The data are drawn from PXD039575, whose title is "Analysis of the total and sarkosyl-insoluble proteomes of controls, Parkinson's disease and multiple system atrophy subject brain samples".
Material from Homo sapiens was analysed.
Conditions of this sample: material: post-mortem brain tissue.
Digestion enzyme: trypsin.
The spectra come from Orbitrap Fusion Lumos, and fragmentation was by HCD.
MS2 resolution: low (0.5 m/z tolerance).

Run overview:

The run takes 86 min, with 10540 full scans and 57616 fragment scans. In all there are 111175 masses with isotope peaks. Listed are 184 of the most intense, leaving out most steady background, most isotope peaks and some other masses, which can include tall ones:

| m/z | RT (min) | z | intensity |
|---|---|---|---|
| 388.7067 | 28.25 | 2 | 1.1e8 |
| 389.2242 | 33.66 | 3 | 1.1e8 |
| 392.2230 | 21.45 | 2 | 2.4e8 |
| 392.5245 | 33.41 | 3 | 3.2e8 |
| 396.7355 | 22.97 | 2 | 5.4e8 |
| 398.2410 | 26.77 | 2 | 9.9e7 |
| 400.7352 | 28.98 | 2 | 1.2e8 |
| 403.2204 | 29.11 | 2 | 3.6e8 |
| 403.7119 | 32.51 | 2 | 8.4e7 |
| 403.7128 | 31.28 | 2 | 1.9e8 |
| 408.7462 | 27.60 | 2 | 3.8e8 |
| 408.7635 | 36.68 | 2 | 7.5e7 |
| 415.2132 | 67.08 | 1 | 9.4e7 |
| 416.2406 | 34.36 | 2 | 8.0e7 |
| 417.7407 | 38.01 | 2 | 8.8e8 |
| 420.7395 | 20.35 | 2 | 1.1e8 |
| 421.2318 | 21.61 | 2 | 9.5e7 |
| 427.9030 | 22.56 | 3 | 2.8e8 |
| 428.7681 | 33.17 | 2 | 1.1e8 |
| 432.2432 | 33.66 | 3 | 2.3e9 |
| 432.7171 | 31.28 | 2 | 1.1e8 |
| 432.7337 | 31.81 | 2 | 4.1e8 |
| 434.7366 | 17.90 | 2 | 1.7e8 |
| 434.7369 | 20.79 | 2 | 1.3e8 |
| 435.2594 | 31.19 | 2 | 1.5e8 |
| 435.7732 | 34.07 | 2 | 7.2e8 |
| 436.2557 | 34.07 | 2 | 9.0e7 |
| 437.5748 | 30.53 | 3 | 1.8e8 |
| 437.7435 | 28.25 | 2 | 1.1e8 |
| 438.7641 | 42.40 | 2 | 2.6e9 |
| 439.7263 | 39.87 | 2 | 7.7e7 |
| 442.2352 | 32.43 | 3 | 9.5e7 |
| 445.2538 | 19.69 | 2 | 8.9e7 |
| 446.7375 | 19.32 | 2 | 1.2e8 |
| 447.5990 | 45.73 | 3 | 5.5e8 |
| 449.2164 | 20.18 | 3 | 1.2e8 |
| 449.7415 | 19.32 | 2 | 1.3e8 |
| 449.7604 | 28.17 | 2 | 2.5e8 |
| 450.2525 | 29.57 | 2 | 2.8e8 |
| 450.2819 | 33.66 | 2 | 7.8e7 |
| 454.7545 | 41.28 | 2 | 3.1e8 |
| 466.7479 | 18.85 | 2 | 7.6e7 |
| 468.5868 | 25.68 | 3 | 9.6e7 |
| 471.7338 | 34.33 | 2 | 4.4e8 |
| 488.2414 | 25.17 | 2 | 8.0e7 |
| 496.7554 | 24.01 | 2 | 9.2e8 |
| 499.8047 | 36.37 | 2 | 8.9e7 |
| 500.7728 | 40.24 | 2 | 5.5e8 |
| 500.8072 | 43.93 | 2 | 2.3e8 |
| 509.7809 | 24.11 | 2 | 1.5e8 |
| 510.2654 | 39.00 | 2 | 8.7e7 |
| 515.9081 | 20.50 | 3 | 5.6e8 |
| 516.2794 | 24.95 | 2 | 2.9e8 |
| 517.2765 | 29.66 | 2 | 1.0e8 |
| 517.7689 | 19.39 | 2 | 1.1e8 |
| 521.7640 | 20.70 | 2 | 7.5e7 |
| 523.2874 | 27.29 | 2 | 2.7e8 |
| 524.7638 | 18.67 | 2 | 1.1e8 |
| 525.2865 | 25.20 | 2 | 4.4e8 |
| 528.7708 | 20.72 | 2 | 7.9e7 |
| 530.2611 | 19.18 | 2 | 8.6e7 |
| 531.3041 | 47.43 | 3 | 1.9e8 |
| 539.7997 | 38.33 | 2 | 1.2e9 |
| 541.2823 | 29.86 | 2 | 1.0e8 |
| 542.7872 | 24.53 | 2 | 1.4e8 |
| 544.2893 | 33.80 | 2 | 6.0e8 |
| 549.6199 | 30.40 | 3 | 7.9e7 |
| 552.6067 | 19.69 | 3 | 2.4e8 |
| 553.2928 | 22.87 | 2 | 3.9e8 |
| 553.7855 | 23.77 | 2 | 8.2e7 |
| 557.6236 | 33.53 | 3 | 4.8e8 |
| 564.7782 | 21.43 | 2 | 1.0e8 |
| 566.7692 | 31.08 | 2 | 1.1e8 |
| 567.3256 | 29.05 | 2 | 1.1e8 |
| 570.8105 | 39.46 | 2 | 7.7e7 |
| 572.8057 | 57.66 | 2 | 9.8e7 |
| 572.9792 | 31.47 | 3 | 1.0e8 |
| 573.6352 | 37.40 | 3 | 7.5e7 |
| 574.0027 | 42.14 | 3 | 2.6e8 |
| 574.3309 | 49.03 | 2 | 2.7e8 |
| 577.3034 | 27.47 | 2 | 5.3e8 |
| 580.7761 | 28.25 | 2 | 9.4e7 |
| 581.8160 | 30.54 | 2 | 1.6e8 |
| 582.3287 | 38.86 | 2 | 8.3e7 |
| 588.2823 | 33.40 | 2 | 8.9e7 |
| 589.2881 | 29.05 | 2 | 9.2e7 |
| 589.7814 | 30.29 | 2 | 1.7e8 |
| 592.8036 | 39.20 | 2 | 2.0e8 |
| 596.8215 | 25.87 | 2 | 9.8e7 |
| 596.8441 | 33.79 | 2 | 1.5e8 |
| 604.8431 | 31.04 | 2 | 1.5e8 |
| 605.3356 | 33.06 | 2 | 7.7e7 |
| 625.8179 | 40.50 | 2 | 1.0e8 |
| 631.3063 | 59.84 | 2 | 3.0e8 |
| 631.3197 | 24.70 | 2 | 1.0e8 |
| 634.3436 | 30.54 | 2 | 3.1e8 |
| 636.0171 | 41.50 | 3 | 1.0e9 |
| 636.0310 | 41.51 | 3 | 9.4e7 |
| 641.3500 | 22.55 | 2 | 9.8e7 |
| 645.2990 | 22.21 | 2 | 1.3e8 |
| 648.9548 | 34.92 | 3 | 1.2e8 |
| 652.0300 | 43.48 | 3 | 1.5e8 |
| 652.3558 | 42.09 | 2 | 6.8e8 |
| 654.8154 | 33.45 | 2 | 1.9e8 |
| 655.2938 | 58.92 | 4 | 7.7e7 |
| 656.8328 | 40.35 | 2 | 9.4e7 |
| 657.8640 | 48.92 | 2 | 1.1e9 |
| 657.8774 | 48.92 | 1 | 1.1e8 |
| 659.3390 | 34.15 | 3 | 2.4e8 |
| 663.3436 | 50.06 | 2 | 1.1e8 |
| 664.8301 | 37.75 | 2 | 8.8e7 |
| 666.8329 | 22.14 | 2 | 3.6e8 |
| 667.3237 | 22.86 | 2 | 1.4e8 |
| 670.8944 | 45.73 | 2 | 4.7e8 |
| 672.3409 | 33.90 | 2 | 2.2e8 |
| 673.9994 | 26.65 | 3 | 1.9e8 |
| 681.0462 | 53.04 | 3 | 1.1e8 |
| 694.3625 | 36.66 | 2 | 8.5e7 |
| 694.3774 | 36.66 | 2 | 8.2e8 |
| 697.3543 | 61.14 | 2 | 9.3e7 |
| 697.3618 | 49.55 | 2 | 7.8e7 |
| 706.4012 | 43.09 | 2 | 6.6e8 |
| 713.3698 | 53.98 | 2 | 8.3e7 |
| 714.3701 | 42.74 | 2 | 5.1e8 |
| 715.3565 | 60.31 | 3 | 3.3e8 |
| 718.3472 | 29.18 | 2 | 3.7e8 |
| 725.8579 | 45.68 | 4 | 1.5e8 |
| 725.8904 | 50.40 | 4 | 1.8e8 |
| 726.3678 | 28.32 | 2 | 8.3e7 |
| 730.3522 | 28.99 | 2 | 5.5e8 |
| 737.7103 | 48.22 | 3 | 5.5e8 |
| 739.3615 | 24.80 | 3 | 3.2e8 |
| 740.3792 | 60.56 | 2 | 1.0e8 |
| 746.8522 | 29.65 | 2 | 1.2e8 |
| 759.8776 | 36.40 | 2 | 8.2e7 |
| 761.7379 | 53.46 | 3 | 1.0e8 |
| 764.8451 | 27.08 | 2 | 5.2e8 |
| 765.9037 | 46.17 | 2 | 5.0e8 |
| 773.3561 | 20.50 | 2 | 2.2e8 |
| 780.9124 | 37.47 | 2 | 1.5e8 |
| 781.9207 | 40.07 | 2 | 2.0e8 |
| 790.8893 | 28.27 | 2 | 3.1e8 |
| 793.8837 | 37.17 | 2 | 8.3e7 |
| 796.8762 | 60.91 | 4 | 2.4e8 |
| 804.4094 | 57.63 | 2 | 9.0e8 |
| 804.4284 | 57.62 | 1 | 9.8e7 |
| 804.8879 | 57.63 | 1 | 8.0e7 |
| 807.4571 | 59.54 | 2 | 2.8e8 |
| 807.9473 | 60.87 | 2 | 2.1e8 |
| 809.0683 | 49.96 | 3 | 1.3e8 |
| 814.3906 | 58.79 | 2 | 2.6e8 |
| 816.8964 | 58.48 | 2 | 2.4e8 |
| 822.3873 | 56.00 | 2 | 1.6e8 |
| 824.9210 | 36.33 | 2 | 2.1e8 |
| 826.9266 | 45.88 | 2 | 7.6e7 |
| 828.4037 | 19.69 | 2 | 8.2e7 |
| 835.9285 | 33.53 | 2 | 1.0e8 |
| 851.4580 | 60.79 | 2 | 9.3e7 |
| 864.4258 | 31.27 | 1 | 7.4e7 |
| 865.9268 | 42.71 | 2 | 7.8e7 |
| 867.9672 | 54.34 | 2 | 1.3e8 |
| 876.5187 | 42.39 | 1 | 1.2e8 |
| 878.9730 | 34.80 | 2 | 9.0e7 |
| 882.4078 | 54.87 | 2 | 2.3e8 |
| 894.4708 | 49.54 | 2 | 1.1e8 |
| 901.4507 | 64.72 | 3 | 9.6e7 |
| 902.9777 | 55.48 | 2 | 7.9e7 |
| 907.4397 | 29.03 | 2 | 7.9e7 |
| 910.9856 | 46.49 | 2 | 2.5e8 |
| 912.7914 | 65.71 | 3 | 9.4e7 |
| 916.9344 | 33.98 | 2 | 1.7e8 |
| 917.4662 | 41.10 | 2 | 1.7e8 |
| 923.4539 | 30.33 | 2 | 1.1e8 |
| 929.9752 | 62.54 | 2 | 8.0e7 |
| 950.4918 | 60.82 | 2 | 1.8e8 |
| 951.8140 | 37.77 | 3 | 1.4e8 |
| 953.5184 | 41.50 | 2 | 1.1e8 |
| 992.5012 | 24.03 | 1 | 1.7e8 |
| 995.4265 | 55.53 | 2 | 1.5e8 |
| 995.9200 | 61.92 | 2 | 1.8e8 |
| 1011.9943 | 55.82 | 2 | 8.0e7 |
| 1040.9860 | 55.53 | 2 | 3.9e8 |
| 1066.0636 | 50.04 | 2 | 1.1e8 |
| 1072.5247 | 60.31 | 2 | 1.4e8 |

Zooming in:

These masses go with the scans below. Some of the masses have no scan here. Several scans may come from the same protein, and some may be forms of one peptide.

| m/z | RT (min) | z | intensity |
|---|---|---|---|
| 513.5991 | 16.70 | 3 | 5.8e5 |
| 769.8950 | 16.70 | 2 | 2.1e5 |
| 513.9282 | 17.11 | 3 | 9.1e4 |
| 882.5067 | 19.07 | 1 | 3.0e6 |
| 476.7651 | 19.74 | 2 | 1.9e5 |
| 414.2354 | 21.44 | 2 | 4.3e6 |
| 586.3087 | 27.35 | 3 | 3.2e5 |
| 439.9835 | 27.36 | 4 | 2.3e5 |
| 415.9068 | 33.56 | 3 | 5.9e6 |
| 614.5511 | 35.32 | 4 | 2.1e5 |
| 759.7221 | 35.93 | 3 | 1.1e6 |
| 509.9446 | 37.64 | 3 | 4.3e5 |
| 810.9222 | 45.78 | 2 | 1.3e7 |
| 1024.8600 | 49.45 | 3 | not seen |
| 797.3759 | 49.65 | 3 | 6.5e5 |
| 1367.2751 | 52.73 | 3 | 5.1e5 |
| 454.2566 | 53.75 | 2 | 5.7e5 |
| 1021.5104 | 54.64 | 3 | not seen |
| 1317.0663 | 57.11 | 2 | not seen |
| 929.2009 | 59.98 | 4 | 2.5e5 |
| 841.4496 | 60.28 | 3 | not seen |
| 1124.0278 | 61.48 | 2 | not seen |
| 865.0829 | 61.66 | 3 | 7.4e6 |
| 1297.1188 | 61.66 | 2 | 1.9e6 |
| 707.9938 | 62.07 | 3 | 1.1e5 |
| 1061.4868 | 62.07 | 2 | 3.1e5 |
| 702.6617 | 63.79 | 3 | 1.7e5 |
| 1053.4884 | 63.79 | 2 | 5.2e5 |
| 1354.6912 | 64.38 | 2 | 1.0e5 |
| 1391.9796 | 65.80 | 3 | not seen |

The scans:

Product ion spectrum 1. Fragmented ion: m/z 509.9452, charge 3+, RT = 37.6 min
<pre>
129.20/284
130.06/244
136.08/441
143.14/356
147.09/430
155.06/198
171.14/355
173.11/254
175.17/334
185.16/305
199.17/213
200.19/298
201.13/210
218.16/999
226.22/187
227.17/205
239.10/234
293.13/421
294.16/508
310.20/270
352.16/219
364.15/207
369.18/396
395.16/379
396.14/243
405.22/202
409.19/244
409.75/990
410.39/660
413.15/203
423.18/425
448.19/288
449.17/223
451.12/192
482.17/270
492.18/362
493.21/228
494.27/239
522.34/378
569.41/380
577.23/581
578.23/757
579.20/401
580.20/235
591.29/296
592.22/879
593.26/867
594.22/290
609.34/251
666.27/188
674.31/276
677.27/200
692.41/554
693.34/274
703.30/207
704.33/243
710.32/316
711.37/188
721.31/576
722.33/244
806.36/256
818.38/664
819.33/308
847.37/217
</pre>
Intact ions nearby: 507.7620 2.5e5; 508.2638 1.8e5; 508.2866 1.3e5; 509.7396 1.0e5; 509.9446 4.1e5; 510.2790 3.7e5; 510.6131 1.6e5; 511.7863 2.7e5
Candidate: VATHLSTPQGLQ[Deamidated]FK
Probability: 98%
Source protein: Tenascin-R (TNR, Q92752)
Fragment assignments: y7^2+ 409.75, y5 593.26, y7 818.38, y6 721.31, y2 294.16, y1 147.09, y3 423.18, b5 522.34, a2 143.14, b2 171.14, b7 710.32, y7 13C 819.33, b6-H2O 591.29, y5 13C 594.22, b6 609.34, b4 409.19, y6 13C 722.33, y6-NH3 704.33, a5 494.27, y6-H2O 703.30, y3-H2O 405.22, b7 13C 711.37

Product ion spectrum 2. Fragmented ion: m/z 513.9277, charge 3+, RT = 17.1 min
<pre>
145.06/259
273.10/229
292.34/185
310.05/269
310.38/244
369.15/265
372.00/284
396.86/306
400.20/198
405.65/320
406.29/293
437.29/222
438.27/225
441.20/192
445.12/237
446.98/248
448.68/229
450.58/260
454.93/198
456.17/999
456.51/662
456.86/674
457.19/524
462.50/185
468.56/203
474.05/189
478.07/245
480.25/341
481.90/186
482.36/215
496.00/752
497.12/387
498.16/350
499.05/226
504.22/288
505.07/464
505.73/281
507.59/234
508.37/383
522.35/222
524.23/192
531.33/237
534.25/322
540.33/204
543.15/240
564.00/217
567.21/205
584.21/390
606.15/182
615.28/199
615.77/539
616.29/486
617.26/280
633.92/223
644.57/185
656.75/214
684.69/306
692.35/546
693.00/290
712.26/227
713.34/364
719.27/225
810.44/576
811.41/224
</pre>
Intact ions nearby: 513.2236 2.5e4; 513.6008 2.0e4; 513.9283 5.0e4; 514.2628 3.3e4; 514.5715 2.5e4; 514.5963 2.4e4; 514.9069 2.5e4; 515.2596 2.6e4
Candidate: TAHYGSLPQ[Deamidated]KSHGR
Probability: 98%
Source protein: Myelin basic protein (MBP, P02686)
Fragment assignments: y4 456.17, y12^3+ 456.86, y7 810.44, y11^2+ 615.77, y5 584.21, y6 713.34, y13^3+ 480.25, y10^2+ 534.25, y7^2+ 405.65, y12^2+ 684.69, y9^2+ 505.73, b3 310.05, y3 369.15, a2 145.06, y7 13C 811.41, y8^2+ 462.50

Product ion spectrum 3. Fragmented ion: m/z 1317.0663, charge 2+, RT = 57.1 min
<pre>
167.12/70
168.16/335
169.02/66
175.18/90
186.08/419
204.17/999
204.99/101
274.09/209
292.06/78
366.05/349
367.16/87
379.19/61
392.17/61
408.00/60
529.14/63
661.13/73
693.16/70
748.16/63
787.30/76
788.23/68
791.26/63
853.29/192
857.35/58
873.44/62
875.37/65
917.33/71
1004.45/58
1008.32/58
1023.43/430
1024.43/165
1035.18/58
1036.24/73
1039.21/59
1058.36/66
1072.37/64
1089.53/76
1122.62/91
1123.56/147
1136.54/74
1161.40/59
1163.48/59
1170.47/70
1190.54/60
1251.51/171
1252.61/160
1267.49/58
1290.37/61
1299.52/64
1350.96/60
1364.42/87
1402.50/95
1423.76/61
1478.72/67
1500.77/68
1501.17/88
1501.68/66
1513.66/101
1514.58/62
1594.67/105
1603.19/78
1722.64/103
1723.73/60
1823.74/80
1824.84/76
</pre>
Candidate: ESFEGQMTEDN[Deamidated]IEVGIC[Carbamidomethyl]NEAGFR
Probability: 65%
Alternatives: ESFEGQMTEDNIEVGIC[Carbamidomethyl]NEAGFR at M+1 (confidence 5%); other (confidence 30%)
Deamidation and a 13C precursor both add about 1 Da.
Source protein: Proteasome subunit alpha type-2 (PSMA2, P25787), if the peptide is right
Fragment assignments (best match): y9 1023.43, y7 853.29, y11 1251.51, y9 13C 1024.43, y11 13C 1252.61, y14 1594.67, y10 1122.62, y1 175.18, b12-H2O or y12 1364.42, b10-H2O 1136.54, b6-NH3 661.13, y6 693.16, b7-H2O 791.26, y3 379.19, b9 1039.21

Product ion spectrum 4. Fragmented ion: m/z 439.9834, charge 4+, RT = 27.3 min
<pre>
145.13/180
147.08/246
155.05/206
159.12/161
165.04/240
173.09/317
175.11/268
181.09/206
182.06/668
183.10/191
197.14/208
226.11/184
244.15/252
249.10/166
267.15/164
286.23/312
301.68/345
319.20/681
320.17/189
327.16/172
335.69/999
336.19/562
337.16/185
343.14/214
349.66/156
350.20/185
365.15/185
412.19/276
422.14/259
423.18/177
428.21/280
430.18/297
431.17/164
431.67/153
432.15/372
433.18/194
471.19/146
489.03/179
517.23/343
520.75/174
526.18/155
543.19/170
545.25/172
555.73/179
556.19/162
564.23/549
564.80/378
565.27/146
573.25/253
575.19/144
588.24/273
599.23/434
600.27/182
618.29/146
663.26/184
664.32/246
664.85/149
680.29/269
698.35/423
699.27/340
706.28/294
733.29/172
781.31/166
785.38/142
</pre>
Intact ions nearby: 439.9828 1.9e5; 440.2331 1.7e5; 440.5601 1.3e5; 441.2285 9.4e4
Candidate: YEHSISVRPQQLSGR
Probability: 98%
Source protein: Inter-alpha-trypsin inhibitor heavy chain H5 (ITIH5, Q86UX2)
Fragment assignments: y3 319.20, y10^2+ 564.23, b10^2+ 599.23, y4 432.15, b4 517.23, b3 430.18, b3-H2O 412.19, y1 175.11, y12^2+ 664.32, b11^2+ 663.26, y9^2+ 520.75, y8^2+ 471.19, y7 785.38

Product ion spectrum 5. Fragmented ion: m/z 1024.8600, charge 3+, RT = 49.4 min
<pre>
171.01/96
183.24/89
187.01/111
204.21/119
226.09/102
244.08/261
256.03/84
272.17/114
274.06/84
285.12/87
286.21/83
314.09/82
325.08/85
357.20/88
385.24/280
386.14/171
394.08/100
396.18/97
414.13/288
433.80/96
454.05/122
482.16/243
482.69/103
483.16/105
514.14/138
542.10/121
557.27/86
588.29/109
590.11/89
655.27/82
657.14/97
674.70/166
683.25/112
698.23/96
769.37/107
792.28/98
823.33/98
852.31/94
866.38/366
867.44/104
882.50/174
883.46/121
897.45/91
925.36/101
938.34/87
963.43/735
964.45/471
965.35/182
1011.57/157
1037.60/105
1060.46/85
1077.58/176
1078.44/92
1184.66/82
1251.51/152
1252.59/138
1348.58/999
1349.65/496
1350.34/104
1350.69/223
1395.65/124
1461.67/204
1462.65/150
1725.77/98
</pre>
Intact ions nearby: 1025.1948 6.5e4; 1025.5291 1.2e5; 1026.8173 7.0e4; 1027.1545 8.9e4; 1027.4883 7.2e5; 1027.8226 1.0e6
Candidate: ETVKPVEVEEGESVVLPC[Propionamide]NPPPSAEPLR
Probability: 40%
Alternatives: other (confidence 60%)
Source protein: Neural cell adhesion molecule L1 (L1CAM, P32004), if the peptide is right
Fragment assignments: y12 1348.58, y9 963.43, y12 13C 1349.65, y9 13C 964.45, y8 866.38, y3 385.24, y9^2+ 482.16, y13 1461.67, y10 1077.58, b8 882.50, b9 1011.57, y11 1251.51, y13 13C 1462.65, y4 514.14, y11 13C 1252.59, b13-H2O 1395.65, b8 13C 883.46, y7 769.37, y8 13C 867.44, y8^2+ 433.80, y10 13C 1078.44, y17^2+ 938.34, y10-NH3 1060.46, y6-NH3 655.27

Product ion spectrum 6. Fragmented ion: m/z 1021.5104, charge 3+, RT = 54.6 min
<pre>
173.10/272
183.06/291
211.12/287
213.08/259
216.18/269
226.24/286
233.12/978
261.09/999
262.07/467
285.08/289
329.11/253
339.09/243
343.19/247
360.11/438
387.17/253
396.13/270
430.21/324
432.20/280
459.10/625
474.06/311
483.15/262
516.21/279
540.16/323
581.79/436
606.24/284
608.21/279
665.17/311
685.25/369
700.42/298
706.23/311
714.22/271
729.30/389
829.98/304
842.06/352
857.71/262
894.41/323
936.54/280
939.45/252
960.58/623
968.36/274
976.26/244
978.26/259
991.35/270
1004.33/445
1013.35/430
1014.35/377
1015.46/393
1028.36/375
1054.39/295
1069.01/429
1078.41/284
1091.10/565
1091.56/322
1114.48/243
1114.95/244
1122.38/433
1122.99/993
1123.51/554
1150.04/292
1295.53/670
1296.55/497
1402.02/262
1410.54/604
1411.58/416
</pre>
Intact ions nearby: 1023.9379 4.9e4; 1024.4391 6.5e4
Candidate: IFVGSSQ[Deamidated]VPIVFENTDLHSYVVM[Oxidation]NHGR
Probability: 30%
Alternatives: IFVGSSQVPIVFEN[Deamidated]TDLHSYVVM[Oxidation]NHGR (confidence 20%); IFVGSSQVPIVFENTDLHSYVVM[Oxidation]NHGR at M+1 (confidence 20%); other (confidence 30%)
Source protein: Nidogen-1 (NID1, P14543), if the peptide is right
Fragment assignments (best match): b2 261.09, y19^2+ 1122.99, a2 233.12, b3 360.11, precursor-H2O^3+ 1015.46, y6 729.30, y15^2+ 894.41, y14^2+ 829.98, y9 1078.41, y10^2+ 608.21, y16^2+ 968.36, y8 991.35, y4 483.15, y25^2+ 1402.02

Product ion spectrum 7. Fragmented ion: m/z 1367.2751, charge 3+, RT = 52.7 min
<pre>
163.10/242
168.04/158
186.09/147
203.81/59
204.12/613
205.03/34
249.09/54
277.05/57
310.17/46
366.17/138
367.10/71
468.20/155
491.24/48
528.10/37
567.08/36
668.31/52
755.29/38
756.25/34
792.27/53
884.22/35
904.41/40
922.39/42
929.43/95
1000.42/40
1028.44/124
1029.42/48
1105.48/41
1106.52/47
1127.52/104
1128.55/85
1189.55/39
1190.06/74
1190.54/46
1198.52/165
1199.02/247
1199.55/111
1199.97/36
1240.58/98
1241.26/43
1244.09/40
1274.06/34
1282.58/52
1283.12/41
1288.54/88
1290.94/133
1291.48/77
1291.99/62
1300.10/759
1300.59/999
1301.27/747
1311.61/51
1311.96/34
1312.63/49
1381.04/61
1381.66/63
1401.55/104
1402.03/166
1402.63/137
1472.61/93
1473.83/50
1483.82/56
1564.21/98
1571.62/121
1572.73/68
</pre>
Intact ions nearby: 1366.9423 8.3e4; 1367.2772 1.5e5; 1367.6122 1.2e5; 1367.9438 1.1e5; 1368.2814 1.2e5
Candidate: none found

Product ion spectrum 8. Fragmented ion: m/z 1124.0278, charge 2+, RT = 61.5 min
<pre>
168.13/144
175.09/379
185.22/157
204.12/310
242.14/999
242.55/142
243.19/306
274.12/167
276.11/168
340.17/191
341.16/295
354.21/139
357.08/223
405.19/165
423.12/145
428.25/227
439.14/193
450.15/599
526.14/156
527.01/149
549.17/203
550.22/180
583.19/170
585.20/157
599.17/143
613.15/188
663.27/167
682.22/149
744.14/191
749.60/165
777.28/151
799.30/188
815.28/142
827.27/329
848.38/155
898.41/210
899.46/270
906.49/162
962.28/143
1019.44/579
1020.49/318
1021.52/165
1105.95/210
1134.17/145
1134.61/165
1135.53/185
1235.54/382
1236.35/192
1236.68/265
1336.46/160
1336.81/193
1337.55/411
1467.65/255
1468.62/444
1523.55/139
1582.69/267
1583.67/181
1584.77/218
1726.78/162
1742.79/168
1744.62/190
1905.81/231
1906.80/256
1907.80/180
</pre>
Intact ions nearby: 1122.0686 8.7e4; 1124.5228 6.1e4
Candidate: LQVYC[Carbamidomethyl]DMTTDGGGWIVFQR at M+1
Probability: 99%
Source protein: Tenascin-R (TNR, Q92752)
Fragment assignments: b2 242.14, y3 450.15, y9 1019.44, y11 1235.54, y1 175.09, y9 13C 1020.49, b3 341.16, y14 1582.69, y16 13C 1906.80, y13 1467.65, y16 1905.81, y4 549.17, y11 13C 1236.35, y14 13C 1583.67, y15 1742.79, y10 1134.61, y6 848.38

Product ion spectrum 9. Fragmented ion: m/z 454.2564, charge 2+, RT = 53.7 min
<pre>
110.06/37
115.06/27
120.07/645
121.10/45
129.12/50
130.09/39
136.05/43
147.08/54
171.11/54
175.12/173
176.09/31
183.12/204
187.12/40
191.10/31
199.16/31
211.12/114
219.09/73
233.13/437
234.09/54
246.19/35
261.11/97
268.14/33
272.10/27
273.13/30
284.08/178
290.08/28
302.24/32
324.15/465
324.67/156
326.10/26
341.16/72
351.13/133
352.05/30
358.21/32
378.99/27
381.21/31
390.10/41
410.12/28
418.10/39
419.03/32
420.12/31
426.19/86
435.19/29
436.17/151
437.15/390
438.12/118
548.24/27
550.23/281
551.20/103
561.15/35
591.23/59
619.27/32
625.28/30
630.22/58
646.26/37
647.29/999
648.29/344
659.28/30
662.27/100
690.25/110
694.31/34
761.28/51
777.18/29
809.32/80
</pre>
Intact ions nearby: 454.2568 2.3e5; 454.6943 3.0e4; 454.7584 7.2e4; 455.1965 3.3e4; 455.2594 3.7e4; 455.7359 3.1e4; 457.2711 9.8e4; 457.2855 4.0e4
Candidate: FLPLFDR
Probability: 90%
Fragment assignments: y5 647.29, y5^2+ 324.15, a2 233.13, y3 437.15, y5 13C 648.29, y4 550.23, y1 175.12, y3 13C 438.12, y4 13C 551.20, b2 261.11, b3 358.21, y2-NH3 273.13, y2 290.08, y2-H2O 272.10

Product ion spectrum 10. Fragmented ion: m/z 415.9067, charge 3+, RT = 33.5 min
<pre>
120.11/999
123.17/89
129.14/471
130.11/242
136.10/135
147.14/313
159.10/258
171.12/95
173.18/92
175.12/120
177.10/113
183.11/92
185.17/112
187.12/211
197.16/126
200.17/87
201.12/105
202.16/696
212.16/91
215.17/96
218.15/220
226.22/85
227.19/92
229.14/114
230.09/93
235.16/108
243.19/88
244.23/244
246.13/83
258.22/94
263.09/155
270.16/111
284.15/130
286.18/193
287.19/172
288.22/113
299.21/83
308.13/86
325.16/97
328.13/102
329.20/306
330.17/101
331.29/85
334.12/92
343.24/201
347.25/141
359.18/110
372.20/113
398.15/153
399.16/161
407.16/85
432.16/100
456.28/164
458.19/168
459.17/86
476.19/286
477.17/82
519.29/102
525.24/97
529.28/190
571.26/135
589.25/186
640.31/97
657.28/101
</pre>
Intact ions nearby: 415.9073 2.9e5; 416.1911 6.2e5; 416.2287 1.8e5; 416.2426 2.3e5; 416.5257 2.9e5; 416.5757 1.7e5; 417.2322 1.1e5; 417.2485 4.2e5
Candidate: no reliable match

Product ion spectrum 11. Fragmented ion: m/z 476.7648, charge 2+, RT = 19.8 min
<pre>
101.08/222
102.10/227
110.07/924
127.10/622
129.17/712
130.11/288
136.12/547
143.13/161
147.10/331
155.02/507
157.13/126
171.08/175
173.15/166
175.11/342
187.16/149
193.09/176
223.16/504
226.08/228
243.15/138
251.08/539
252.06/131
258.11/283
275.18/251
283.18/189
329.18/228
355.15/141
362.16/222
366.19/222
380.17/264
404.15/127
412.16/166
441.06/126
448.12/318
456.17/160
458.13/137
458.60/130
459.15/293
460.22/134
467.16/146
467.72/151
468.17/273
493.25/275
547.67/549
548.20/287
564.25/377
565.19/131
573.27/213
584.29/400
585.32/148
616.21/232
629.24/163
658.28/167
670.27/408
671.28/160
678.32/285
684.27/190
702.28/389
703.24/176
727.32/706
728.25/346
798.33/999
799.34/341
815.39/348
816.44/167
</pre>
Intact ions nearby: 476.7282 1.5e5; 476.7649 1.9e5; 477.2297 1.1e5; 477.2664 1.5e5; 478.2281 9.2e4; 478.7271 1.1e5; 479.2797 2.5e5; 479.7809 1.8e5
Candidate: HLELANQK
Probability: 99%
Source protein: Coiled-coil domain-containing protein 3 (CCDC3, Q9BQI4)
Fragment assignments: b2 251.08, a2 223.16, y6 702.28, b5 564.25, y7 815.39, y1 147.10, b6 678.32, y2-NH3 258.11, b4 493.25, b3 380.17, y2 275.18, b3-H2O 362.16, y5 573.27, y6-H2O 684.27, y6 13C 703.24, y7 13C 816.44, precursor-H2O^2+ 467.72, y4 460.22, b5 13C 565.19

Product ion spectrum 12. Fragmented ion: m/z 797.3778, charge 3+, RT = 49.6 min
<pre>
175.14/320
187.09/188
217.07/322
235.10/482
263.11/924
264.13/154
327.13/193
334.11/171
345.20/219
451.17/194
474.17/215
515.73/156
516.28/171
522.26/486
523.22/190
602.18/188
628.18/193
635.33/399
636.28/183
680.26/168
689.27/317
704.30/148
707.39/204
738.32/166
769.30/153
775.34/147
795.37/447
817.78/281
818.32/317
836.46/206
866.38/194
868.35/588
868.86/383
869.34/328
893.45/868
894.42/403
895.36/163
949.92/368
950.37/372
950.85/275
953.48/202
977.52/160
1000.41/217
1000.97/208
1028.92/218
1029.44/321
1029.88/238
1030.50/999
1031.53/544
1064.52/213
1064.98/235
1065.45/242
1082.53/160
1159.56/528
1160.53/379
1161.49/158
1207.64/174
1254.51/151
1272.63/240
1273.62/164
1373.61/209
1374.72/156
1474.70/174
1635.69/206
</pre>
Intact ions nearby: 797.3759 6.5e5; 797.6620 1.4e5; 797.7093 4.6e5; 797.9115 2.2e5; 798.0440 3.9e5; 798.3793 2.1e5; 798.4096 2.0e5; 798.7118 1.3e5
Candidate: FDAGTYTC[Carbamidomethyl]TTLEHGFSQTVVR
Probability: 99%
Source protein: Semaphorin-3G (SEMA3G, Q9NS98)
Fragment assignments: y9 1030.50, b2 263.11, y8 893.45, y15^2+ 868.35, y9 13C 1031.53, y10 1159.56, a2 235.10, y8 13C 894.42, y10 13C 1160.53, y16^2+ 949.92, y18^2+ 1029.44, y1 175.14, y6 689.27, y14^2+ 818.32, y11 1272.63, y19^2+ 1064.98, y6^2+ 345.20, y17^2+ or b18-H2O^2+ 1000.41, y4 or b5-H2O 474.17, y12 1373.61, y7 836.46, y5 602.18, y3^2+ 187.09, y13 1474.70, b3 334.11, b7-H2O or y13^2+ 738.32, y11 13C 1273.62, y12 13C 1374.72, y9^2+ 515.73, b14-H2O^2+ or b14-NH3^2+ 769.30

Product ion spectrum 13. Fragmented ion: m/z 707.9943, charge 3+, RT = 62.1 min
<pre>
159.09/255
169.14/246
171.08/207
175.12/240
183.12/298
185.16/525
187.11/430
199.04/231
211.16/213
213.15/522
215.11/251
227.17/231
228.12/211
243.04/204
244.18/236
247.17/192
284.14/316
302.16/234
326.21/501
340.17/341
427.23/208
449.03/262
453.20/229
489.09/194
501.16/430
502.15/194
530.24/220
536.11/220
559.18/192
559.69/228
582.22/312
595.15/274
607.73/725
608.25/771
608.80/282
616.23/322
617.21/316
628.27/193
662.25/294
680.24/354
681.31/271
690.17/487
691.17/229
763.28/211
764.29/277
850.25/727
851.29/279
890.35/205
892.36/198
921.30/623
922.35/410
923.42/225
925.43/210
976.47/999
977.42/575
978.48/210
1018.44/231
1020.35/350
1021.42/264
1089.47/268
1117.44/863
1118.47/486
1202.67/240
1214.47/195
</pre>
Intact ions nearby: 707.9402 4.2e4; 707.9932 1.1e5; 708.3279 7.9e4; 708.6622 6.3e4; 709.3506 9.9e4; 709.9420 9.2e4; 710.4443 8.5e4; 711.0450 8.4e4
Candidate: DSVM[Oxidation]VSWSPPVASFDYYR
Probability: 99%
Source protein: Tenascin-R (TNR, Q92752)
Fragment assignments: y9 1117.44, y10^2+ 608.25, y6 850.25, y7 921.30, y9 13C 1118.47, y3 501.16, y7 13C 922.35, b13^2+ 680.24, y8 1020.35, y4 616.23, y6 13C 851.29, y8 13C 1021.42, b4 449.03, Imm-W 159.09, y1 175.12, b3 302.16, y9^2+ 559.69, b5-H2O 530.24, y5 763.28, b8-H2O 890.35, y10 1214.47, y3 13C 502.15

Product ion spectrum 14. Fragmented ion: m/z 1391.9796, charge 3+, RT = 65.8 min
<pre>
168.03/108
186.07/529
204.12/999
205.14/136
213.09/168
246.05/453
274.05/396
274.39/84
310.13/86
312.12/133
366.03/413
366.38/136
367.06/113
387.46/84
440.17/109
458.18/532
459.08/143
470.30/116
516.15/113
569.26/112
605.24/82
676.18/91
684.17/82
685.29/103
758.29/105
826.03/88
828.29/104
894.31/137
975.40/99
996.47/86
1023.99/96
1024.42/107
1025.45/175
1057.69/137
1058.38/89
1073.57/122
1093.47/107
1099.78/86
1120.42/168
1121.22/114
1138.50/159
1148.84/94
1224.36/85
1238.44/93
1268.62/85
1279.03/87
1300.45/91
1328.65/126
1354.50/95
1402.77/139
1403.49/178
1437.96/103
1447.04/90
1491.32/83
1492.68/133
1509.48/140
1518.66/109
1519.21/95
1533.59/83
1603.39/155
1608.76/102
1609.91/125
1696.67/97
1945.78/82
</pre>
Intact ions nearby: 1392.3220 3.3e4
Candidate: IPDPSTWNLNPDASYVYYC[Carbamidomethyl]AN[Deamidated]ETVHGVEFDFIPDVK
Probability: 20%
Alternatives: IPDPSTWNLNPDASYVYYC[Carbamidomethyl]ANETVHGVEFDFIPDVK at M+1 (confidence 15%); other (confidence 65%)
Deamidation and a 13C precursor both add about 1 Da.
Source protein: Phosphoserine aminotransferase (PSAT1, Q9Y617), if the peptide is right
Fragment assignments (best match): y4 458.18, y2 246.05, b13-H2O or y24-H2O^2+ 1403.49, b10 1138.50, y4 13C 459.08, y12 1402.77, b8-NH3 894.31, y4-H2O 440.17, y26^2+ 1518.66, b9 1024.42, y35^3+ 1354.50, a9 996.47, b27^2+ 1533.59

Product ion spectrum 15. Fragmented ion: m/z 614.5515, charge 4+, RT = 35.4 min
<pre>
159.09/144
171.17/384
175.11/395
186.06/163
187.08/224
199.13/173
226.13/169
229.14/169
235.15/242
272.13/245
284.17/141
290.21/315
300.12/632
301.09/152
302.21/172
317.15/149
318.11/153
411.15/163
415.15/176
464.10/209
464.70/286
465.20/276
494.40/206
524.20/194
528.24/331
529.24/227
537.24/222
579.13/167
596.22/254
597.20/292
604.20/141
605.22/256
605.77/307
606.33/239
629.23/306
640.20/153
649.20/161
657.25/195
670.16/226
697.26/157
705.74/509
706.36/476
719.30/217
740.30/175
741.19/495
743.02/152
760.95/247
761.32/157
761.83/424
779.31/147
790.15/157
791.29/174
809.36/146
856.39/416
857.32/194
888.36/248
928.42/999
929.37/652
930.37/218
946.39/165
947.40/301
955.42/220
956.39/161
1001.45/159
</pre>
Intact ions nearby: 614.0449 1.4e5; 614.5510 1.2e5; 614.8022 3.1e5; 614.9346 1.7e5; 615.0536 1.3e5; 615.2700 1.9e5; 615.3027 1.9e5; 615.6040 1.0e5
Candidate: SSSSVHLM[Oxidation]EPQTTVVHN[Deamidated]ATDGIK
Probability: 70%
Alternatives: SSSSVH[Oxidation]LMEPQTTVVHN[Deamidated]ATDGIK (confidence 20%)
The doubt is over which residue is modified.
Source protein: Isoform 5 of Calcium/calmodulin-dependent protein kinase type II subunit gamma (CAMK2G, Q13555-5)
Fragment assignments (best match): y14^2+ 741.19, y8 856.39, b2 175.11, y12^2+ 629.23, y9 955.42, y7 719.30, y8 13C 857.32, y21^3+ 761.32, y3 317.15, y6 604.20

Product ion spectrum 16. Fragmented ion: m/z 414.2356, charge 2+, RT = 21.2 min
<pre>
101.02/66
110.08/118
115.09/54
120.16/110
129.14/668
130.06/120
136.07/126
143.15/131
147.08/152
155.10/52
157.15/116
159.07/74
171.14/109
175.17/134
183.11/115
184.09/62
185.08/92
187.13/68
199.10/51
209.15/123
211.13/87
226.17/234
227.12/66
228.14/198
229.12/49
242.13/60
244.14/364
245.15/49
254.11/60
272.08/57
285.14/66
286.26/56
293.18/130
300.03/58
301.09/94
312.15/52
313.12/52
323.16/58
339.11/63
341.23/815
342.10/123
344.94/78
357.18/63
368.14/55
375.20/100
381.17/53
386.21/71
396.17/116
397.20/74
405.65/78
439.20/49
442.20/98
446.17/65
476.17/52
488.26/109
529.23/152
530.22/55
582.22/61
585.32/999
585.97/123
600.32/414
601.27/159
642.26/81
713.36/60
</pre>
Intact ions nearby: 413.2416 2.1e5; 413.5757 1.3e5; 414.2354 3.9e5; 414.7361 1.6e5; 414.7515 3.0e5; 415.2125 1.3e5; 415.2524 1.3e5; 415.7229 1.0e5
Candidate: GGLASTPPK
Probability: 99%
Source protein: Semaphorin-3G (SEMA3G, Q9NS98)
Fragment assignments: y3 341.23, y1-H2O 129.14, y6 600.32, y2 244.14, y2-H2O 226.17, b3 228.14, y6 13C 601.27, y1 147.08, y5 529.23, y4 442.20, b5 386.21, y7^2+ 357.18, y6-H2O 582.22, y7 713.36, y3-H2O 323.16, y5 13C 530.22, b5-H2O 368.14, b2 115.09

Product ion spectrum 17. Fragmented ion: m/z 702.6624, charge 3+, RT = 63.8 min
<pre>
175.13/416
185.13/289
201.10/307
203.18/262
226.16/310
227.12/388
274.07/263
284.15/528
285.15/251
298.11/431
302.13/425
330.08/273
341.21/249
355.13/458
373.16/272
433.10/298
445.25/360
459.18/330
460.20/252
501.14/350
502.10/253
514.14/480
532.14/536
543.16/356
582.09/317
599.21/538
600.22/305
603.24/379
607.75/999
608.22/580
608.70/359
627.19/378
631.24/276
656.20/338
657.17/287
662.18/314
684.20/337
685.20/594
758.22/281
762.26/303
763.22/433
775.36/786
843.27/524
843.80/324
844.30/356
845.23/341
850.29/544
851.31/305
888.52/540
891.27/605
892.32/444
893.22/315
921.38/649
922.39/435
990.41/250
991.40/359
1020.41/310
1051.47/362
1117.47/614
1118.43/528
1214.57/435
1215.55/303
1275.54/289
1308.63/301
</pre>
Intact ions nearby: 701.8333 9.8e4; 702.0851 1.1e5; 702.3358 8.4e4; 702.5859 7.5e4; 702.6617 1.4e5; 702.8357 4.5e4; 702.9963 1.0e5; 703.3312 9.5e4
Relative to scan 13, the neutral mass is about 16.00 Da lighter. Shared peaks include scan 13's y1, y3, y5, y6, y7, y8, y9 and y10. Moved by the same mass: scan 13's b4 to 433.10.
Candidate: DSVMVSWSPPVASFDYYR
Probability: 99%
Source protein: Tenascin-R (TNR, Q92752)
Fragment assignments: y10^2+ 607.75, y7 921.38, y9 1117.47, y6 850.29, b5 532.14, y9 13C 1118.43, b5-H2O 514.14, y7 13C 922.39, y10 1214.57, y5 763.22, b3 302.13, y1 175.13, y3 501.14, y8 1020.41, y6 13C 851.31, y10 13C 1215.55, b4 433.10, b2-H2O 185.13, a3 274.07, b2 203.18

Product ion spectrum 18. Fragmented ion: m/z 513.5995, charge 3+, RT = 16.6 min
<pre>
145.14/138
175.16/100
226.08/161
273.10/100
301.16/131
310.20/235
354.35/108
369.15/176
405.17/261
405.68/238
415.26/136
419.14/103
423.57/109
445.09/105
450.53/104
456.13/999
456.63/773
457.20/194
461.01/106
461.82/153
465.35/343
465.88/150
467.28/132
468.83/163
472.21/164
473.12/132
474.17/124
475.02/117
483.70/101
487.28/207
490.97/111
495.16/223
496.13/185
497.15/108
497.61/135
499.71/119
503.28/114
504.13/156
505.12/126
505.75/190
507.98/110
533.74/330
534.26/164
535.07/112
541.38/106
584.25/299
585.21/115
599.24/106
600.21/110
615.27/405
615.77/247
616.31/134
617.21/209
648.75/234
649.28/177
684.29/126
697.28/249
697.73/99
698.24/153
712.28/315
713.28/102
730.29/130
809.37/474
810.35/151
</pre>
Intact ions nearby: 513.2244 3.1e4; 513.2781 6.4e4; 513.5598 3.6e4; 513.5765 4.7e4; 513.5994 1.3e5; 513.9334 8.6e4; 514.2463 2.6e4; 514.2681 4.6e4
Against scan 2, the neutral mass is about 0.98 Da lighter. Shared peaks include that scan's y3, y4, y5 and y12^3+.
Candidate: TAHYGSLPQKSHGR
Probability: 99%
Source protein: Myelin basic protein (MBP, P02686)
Fragment assignments: y4 456.13, y12^3+ 456.63, y7 809.37, y11^2+ 615.27, y10^2+ 533.74, y6 712.28, y5 584.25, y7^2+ or b8-H2O^2+ 405.17, b6 617.21, y3 369.15, y8^2+ 461.82, y7 13C 810.35, b7 730.29, y5 13C 585.21, b6-H2O 599.24, y6 13C 713.28, y1 175.16

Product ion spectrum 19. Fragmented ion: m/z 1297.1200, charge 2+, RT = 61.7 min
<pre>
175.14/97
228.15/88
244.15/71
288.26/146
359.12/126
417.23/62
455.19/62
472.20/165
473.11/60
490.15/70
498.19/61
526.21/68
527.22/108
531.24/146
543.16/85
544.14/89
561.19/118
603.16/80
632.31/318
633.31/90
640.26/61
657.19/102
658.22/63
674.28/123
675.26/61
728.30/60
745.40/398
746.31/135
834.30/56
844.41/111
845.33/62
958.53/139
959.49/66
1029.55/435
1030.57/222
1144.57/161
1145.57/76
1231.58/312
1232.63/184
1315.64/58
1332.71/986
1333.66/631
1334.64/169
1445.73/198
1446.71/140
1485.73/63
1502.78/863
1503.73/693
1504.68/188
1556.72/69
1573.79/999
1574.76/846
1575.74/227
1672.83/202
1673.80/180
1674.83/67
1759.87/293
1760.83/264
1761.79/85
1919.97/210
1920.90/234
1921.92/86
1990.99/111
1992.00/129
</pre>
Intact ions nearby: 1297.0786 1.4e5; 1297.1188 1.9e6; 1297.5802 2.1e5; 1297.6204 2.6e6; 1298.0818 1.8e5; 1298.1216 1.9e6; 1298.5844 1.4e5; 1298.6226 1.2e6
Candidate: LNEDMAC[Carbamidomethyl]SVAGITSDANVLTNELR
Probability: 99%
Source protein: Proteasome subunit alpha type-4 (PSMA4, P25789)
Fragment assignments: y15 1573.79, y12 1332.71, y14 1502.78, y15 13C 1574.76, y14 13C 1503.73, y12 13C 1333.66, y9 1029.55, y6 745.40, y5 632.31, y11 1231.58, y17 1759.87, y17 13C 1760.83, y18 13C 1920.90, y9 13C 1030.57, y18 1919.97, y16 1672.83, y13 1445.73, y11 13C 1232.63, y16 13C 1673.80, b4 472.20, y10 1144.57, y2 288.26, y4 531.24, y13 13C 1446.71, y8 958.53, y6 13C 746.31, y19 13C 1992.00, b6 674.28, y7 844.41, y19 1990.99, b6-NH3 657.19, y1 175.14, y5 13C 633.31, b2 228.15, b5 603.16, y10 13C 1145.57, y15-NH3 1556.72, y8 13C 959.49, y14-NH3 1485.73, y7 13C 845.33, b4-NH3 455.19, y3 417.23, b6 13C 675.26, b4 13C 473.11, y6-NH3 728.30, y12-NH3 1315.64, b7 834.30

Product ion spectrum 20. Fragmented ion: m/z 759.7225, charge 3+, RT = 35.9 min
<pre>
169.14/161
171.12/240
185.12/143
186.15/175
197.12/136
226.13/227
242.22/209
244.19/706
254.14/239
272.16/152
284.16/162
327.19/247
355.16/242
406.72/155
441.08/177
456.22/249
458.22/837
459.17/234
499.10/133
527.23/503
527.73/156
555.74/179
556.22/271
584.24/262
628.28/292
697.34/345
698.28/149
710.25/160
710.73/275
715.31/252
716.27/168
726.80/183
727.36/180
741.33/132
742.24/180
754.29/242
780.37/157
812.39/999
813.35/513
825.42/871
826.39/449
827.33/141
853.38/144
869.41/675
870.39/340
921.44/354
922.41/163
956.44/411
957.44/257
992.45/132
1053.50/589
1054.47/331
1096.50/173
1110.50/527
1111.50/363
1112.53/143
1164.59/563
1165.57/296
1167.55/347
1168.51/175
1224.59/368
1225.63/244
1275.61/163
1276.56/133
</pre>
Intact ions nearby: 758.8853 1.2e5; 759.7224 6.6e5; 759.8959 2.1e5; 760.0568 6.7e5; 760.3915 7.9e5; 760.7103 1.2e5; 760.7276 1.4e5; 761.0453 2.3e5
Candidate: VIQGC[Carbamidomethyl]GNPKVNP[Oxidation]QGPGPEEKR
Probability: 40%
Alternatives: other (confidence 60%)
Source protein: Glypican-1 (GPC1, P35052), if the peptide is right
Fragment assignments: y7 812.39, y8 869.41, b10 1053.50, y10 1110.50, y7 13C 813.35, b10^2+ 527.23, y11 1224.59, y10 13C 1111.50, b11 1167.55, y6-H2O 697.34, y8 13C 870.39, b10 13C 1054.47, y10^2+ 556.22, b11^2+ 584.24, y6 715.31, y11 13C 1225.63, y20^3+ or y13^2+ 726.80, b11 13C 1168.51, y7^2+ 406.72, a2 185.12

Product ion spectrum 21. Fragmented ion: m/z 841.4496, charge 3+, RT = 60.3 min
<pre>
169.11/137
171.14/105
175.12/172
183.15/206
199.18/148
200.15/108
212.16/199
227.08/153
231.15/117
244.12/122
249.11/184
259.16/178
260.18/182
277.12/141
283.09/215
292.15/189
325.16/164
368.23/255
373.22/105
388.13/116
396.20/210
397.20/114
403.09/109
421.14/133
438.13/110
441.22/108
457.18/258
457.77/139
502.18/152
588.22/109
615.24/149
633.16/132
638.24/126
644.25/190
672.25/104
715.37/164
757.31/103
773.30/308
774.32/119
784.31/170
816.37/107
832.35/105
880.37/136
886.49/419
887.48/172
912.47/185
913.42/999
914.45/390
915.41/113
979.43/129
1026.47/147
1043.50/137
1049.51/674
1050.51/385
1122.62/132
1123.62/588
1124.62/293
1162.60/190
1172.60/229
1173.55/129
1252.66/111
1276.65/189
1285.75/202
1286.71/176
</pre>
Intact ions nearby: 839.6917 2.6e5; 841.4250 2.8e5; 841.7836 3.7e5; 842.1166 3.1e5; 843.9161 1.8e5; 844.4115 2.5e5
Candidate: LAQQYYLVYQEPIPTAQLVQ[Deamidated]R
Probability: 90%
Alternatives: LAQQYYLVYQEPIPTAQ[Deamidated]LVQR (confidence 5%)
The doubt is over which residue is modified.
Source protein: Proteasome subunit alpha type-2 (PSMA2, P25787)
Fragment assignments (best match): y8 913.42, y10 1123.62, y8 13C 914.45, y10 13C 1124.62, y8^2+ 457.18, y5 644.25, y1 175.12, y6 715.37, y9 1026.47, b7 880.37, b8 979.43, y11 1252.66, y3 403.09, b4 441.22, y7 816.37

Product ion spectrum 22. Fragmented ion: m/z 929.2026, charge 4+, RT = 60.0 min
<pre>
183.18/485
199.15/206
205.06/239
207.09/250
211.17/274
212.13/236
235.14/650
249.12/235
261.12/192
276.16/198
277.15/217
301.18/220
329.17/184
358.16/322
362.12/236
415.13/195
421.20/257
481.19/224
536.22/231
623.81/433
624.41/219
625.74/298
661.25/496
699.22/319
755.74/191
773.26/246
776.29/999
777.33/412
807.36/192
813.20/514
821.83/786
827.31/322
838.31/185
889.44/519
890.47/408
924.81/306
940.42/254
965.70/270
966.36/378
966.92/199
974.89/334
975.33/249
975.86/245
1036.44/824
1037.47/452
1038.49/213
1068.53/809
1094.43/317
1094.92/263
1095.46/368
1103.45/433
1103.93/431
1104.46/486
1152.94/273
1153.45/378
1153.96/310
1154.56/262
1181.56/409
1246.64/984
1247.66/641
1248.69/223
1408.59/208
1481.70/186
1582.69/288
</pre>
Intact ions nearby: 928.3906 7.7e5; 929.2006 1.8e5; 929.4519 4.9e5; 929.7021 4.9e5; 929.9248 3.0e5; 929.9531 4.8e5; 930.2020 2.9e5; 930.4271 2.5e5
Candidate: VFPHPQDC[Carbamidomethyl]AQHLMNGDTLSGVYPIFLN[Deamidated]GELSQK
Probability: 90%
Source protein: Tenascin-R (TNR, Q92752)
Fragment assignments: y7 776.29, y11 1246.64, y9 1036.44, y11 13C 1247.66, y8 889.44, y6 661.25, y9 13C 1037.47, y11^2+ 623.81, b20^2+ 1103.45, y7 13C 777.33, b21^2+ 1153.45, b17^2+ 974.89, b20-H2O^2+ 1094.43, y3 362.12, b4 481.19, b14^2+ 838.31

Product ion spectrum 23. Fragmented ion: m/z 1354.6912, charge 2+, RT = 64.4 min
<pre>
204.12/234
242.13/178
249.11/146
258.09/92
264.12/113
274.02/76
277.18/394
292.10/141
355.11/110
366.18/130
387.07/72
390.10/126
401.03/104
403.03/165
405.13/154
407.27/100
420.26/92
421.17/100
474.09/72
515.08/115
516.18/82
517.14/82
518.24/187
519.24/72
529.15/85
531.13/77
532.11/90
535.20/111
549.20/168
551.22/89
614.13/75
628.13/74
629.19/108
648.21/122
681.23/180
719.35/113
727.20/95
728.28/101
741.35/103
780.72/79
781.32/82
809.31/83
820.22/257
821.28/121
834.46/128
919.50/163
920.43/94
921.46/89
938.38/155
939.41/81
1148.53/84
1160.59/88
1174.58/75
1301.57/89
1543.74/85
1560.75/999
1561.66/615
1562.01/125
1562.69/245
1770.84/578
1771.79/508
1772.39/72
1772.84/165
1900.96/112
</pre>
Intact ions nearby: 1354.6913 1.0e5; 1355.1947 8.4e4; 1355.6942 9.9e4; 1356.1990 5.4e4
Candidate: YLLQYQEPIPC[Carbamidomethyl]EQLVTALC[Propionamide]DIK
Probability: 40%
Alternatives: other (confidence 60%)
Source protein: Proteasome subunit alpha type-4 (PSMA4, P25789), if the peptide is right
Fragment assignments: y13 1560.75, y13 13C 1561.66, y15 1770.84, y15 13C 1771.79, b2 277.18, b4 518.24, b5 681.23, y2-H2O 242.13, y4 549.20, b7 938.38, a2 249.11, y7 834.46, b3 390.10, y4-NH3 532.11, y13-NH3 1543.74, b9 1148.53, b6 809.31, a6 781.32, b7 13C 939.41, y13^2+ 780.72, y4-H2O 531.13, y10 1174.58, b4 13C 519.24

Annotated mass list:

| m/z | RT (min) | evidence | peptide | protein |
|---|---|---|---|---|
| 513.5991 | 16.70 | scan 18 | TAHYGSLPQKSHGR | MBP |
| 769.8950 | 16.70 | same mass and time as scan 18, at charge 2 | TAHYGSLPQKSHGR | MBP |
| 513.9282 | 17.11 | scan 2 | TAHYGSLPQ[Deamidated]KSHGR | MBP |
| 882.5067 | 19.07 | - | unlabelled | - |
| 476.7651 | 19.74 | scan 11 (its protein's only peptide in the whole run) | HLELANQK | CCDC3 (rests on one peptide) |
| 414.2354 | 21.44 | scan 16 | GGLASTPPK | SEMA3G |
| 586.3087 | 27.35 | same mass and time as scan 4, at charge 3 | YEHSISVRPQQLSGR | ITIH5 |
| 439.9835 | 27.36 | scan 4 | YEHSISVRPQQLSGR | ITIH5 |
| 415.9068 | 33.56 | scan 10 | unlabelled | - |
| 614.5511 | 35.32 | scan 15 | SSSSVHLM[Oxidation]EPQTTVVHN[Deamidated]ATDGIK (site uncertain) | CAMK2G |
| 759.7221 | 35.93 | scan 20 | VIQGC[Carbamidomethyl]GNPKVNP[Oxidation]QGPGPEEKR (only a guess) | GPC1, if the peptide is right |
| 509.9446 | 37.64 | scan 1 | VATHLSTPQGLQ[Deamidated]FK | TNR |
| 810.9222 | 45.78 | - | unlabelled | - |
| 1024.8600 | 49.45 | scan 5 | ETVKPVEVEEGESVVLPC[Propionamide]NPPPSAEPLR (only a guess) | L1CAM, if the peptide is right |
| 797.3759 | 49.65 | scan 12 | FDAGTYTC[Carbamidomethyl]TTLEHGFSQTVVR | SEMA3G |
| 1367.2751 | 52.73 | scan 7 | unlabelled | - |
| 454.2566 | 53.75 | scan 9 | FLPLFDR | - |
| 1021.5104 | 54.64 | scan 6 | IFVGSSQ[Deamidated]VPIVFENTDLHSYVVM[Oxidation]NHGR (only a guess) | NID1, if the peptide is right |
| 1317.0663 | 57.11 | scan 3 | ESFEGQMTEDN[Deamidated]IEVGIC[Carbamidomethyl]NEAGFR (uncertain) | PSMA2, if the peptide is right |
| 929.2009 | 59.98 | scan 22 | VFPHPQDC[Carbamidomethyl]AQHLMNGDTLSGVYPIFLN[Deamidated]GELSQK | TNR |
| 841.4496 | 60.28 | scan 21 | LAQQYYLVYQEPIPTAQLVQ[Deamidated]R (site uncertain) | PSMA2 |
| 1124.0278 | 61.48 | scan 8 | LQVYC[Carbamidomethyl]DMTTDGGGWIVFQR at M+1 | TNR |
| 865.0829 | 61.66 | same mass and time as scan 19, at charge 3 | LNEDMAC[Carbamidomethyl]SVAGITSDANVLTNELR | PSMA4 |
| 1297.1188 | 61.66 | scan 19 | LNEDMAC[Carbamidomethyl]SVAGITSDANVLTNELR | PSMA4 |
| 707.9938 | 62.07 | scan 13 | DSVM[Oxidation]VSWSPPVASFDYYR | TNR |
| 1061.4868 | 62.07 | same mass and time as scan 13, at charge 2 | DSVM[Oxidation]VSWSPPVASFDYYR | TNR |
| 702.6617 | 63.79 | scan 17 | DSVMVSWSPPVASFDYYR | TNR |
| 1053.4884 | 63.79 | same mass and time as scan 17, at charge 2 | DSVMVSWSPPVASFDYYR | TNR |
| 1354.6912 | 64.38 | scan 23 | YLLQYQEPIPC[Carbamidomethyl]EQLVTALC[Propionamide]DIK (only a guess) | PSMA4, if the peptide is right |
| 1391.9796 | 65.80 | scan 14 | IPDPSTWNLNPDASYVYYC[Carbamidomethyl]AN[Deamidated]ETVHGVEFDFIPDVK (only a guess) | PSAT1, if the peptide is right |

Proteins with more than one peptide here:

- Scans 1, 8, 13, 17 and 22: 4 peptides of Tenascin-R (TNR, Q92752). These scans cover residues 411-424, 878-895 and 1131-1182 of its 1358 residues.
- Scans 12 and 16: 2 peptides of Semaphorin-3G (SEMA3G, Q9NS98). These scans cover residues 648-668 and 696-704 of its 782 residues.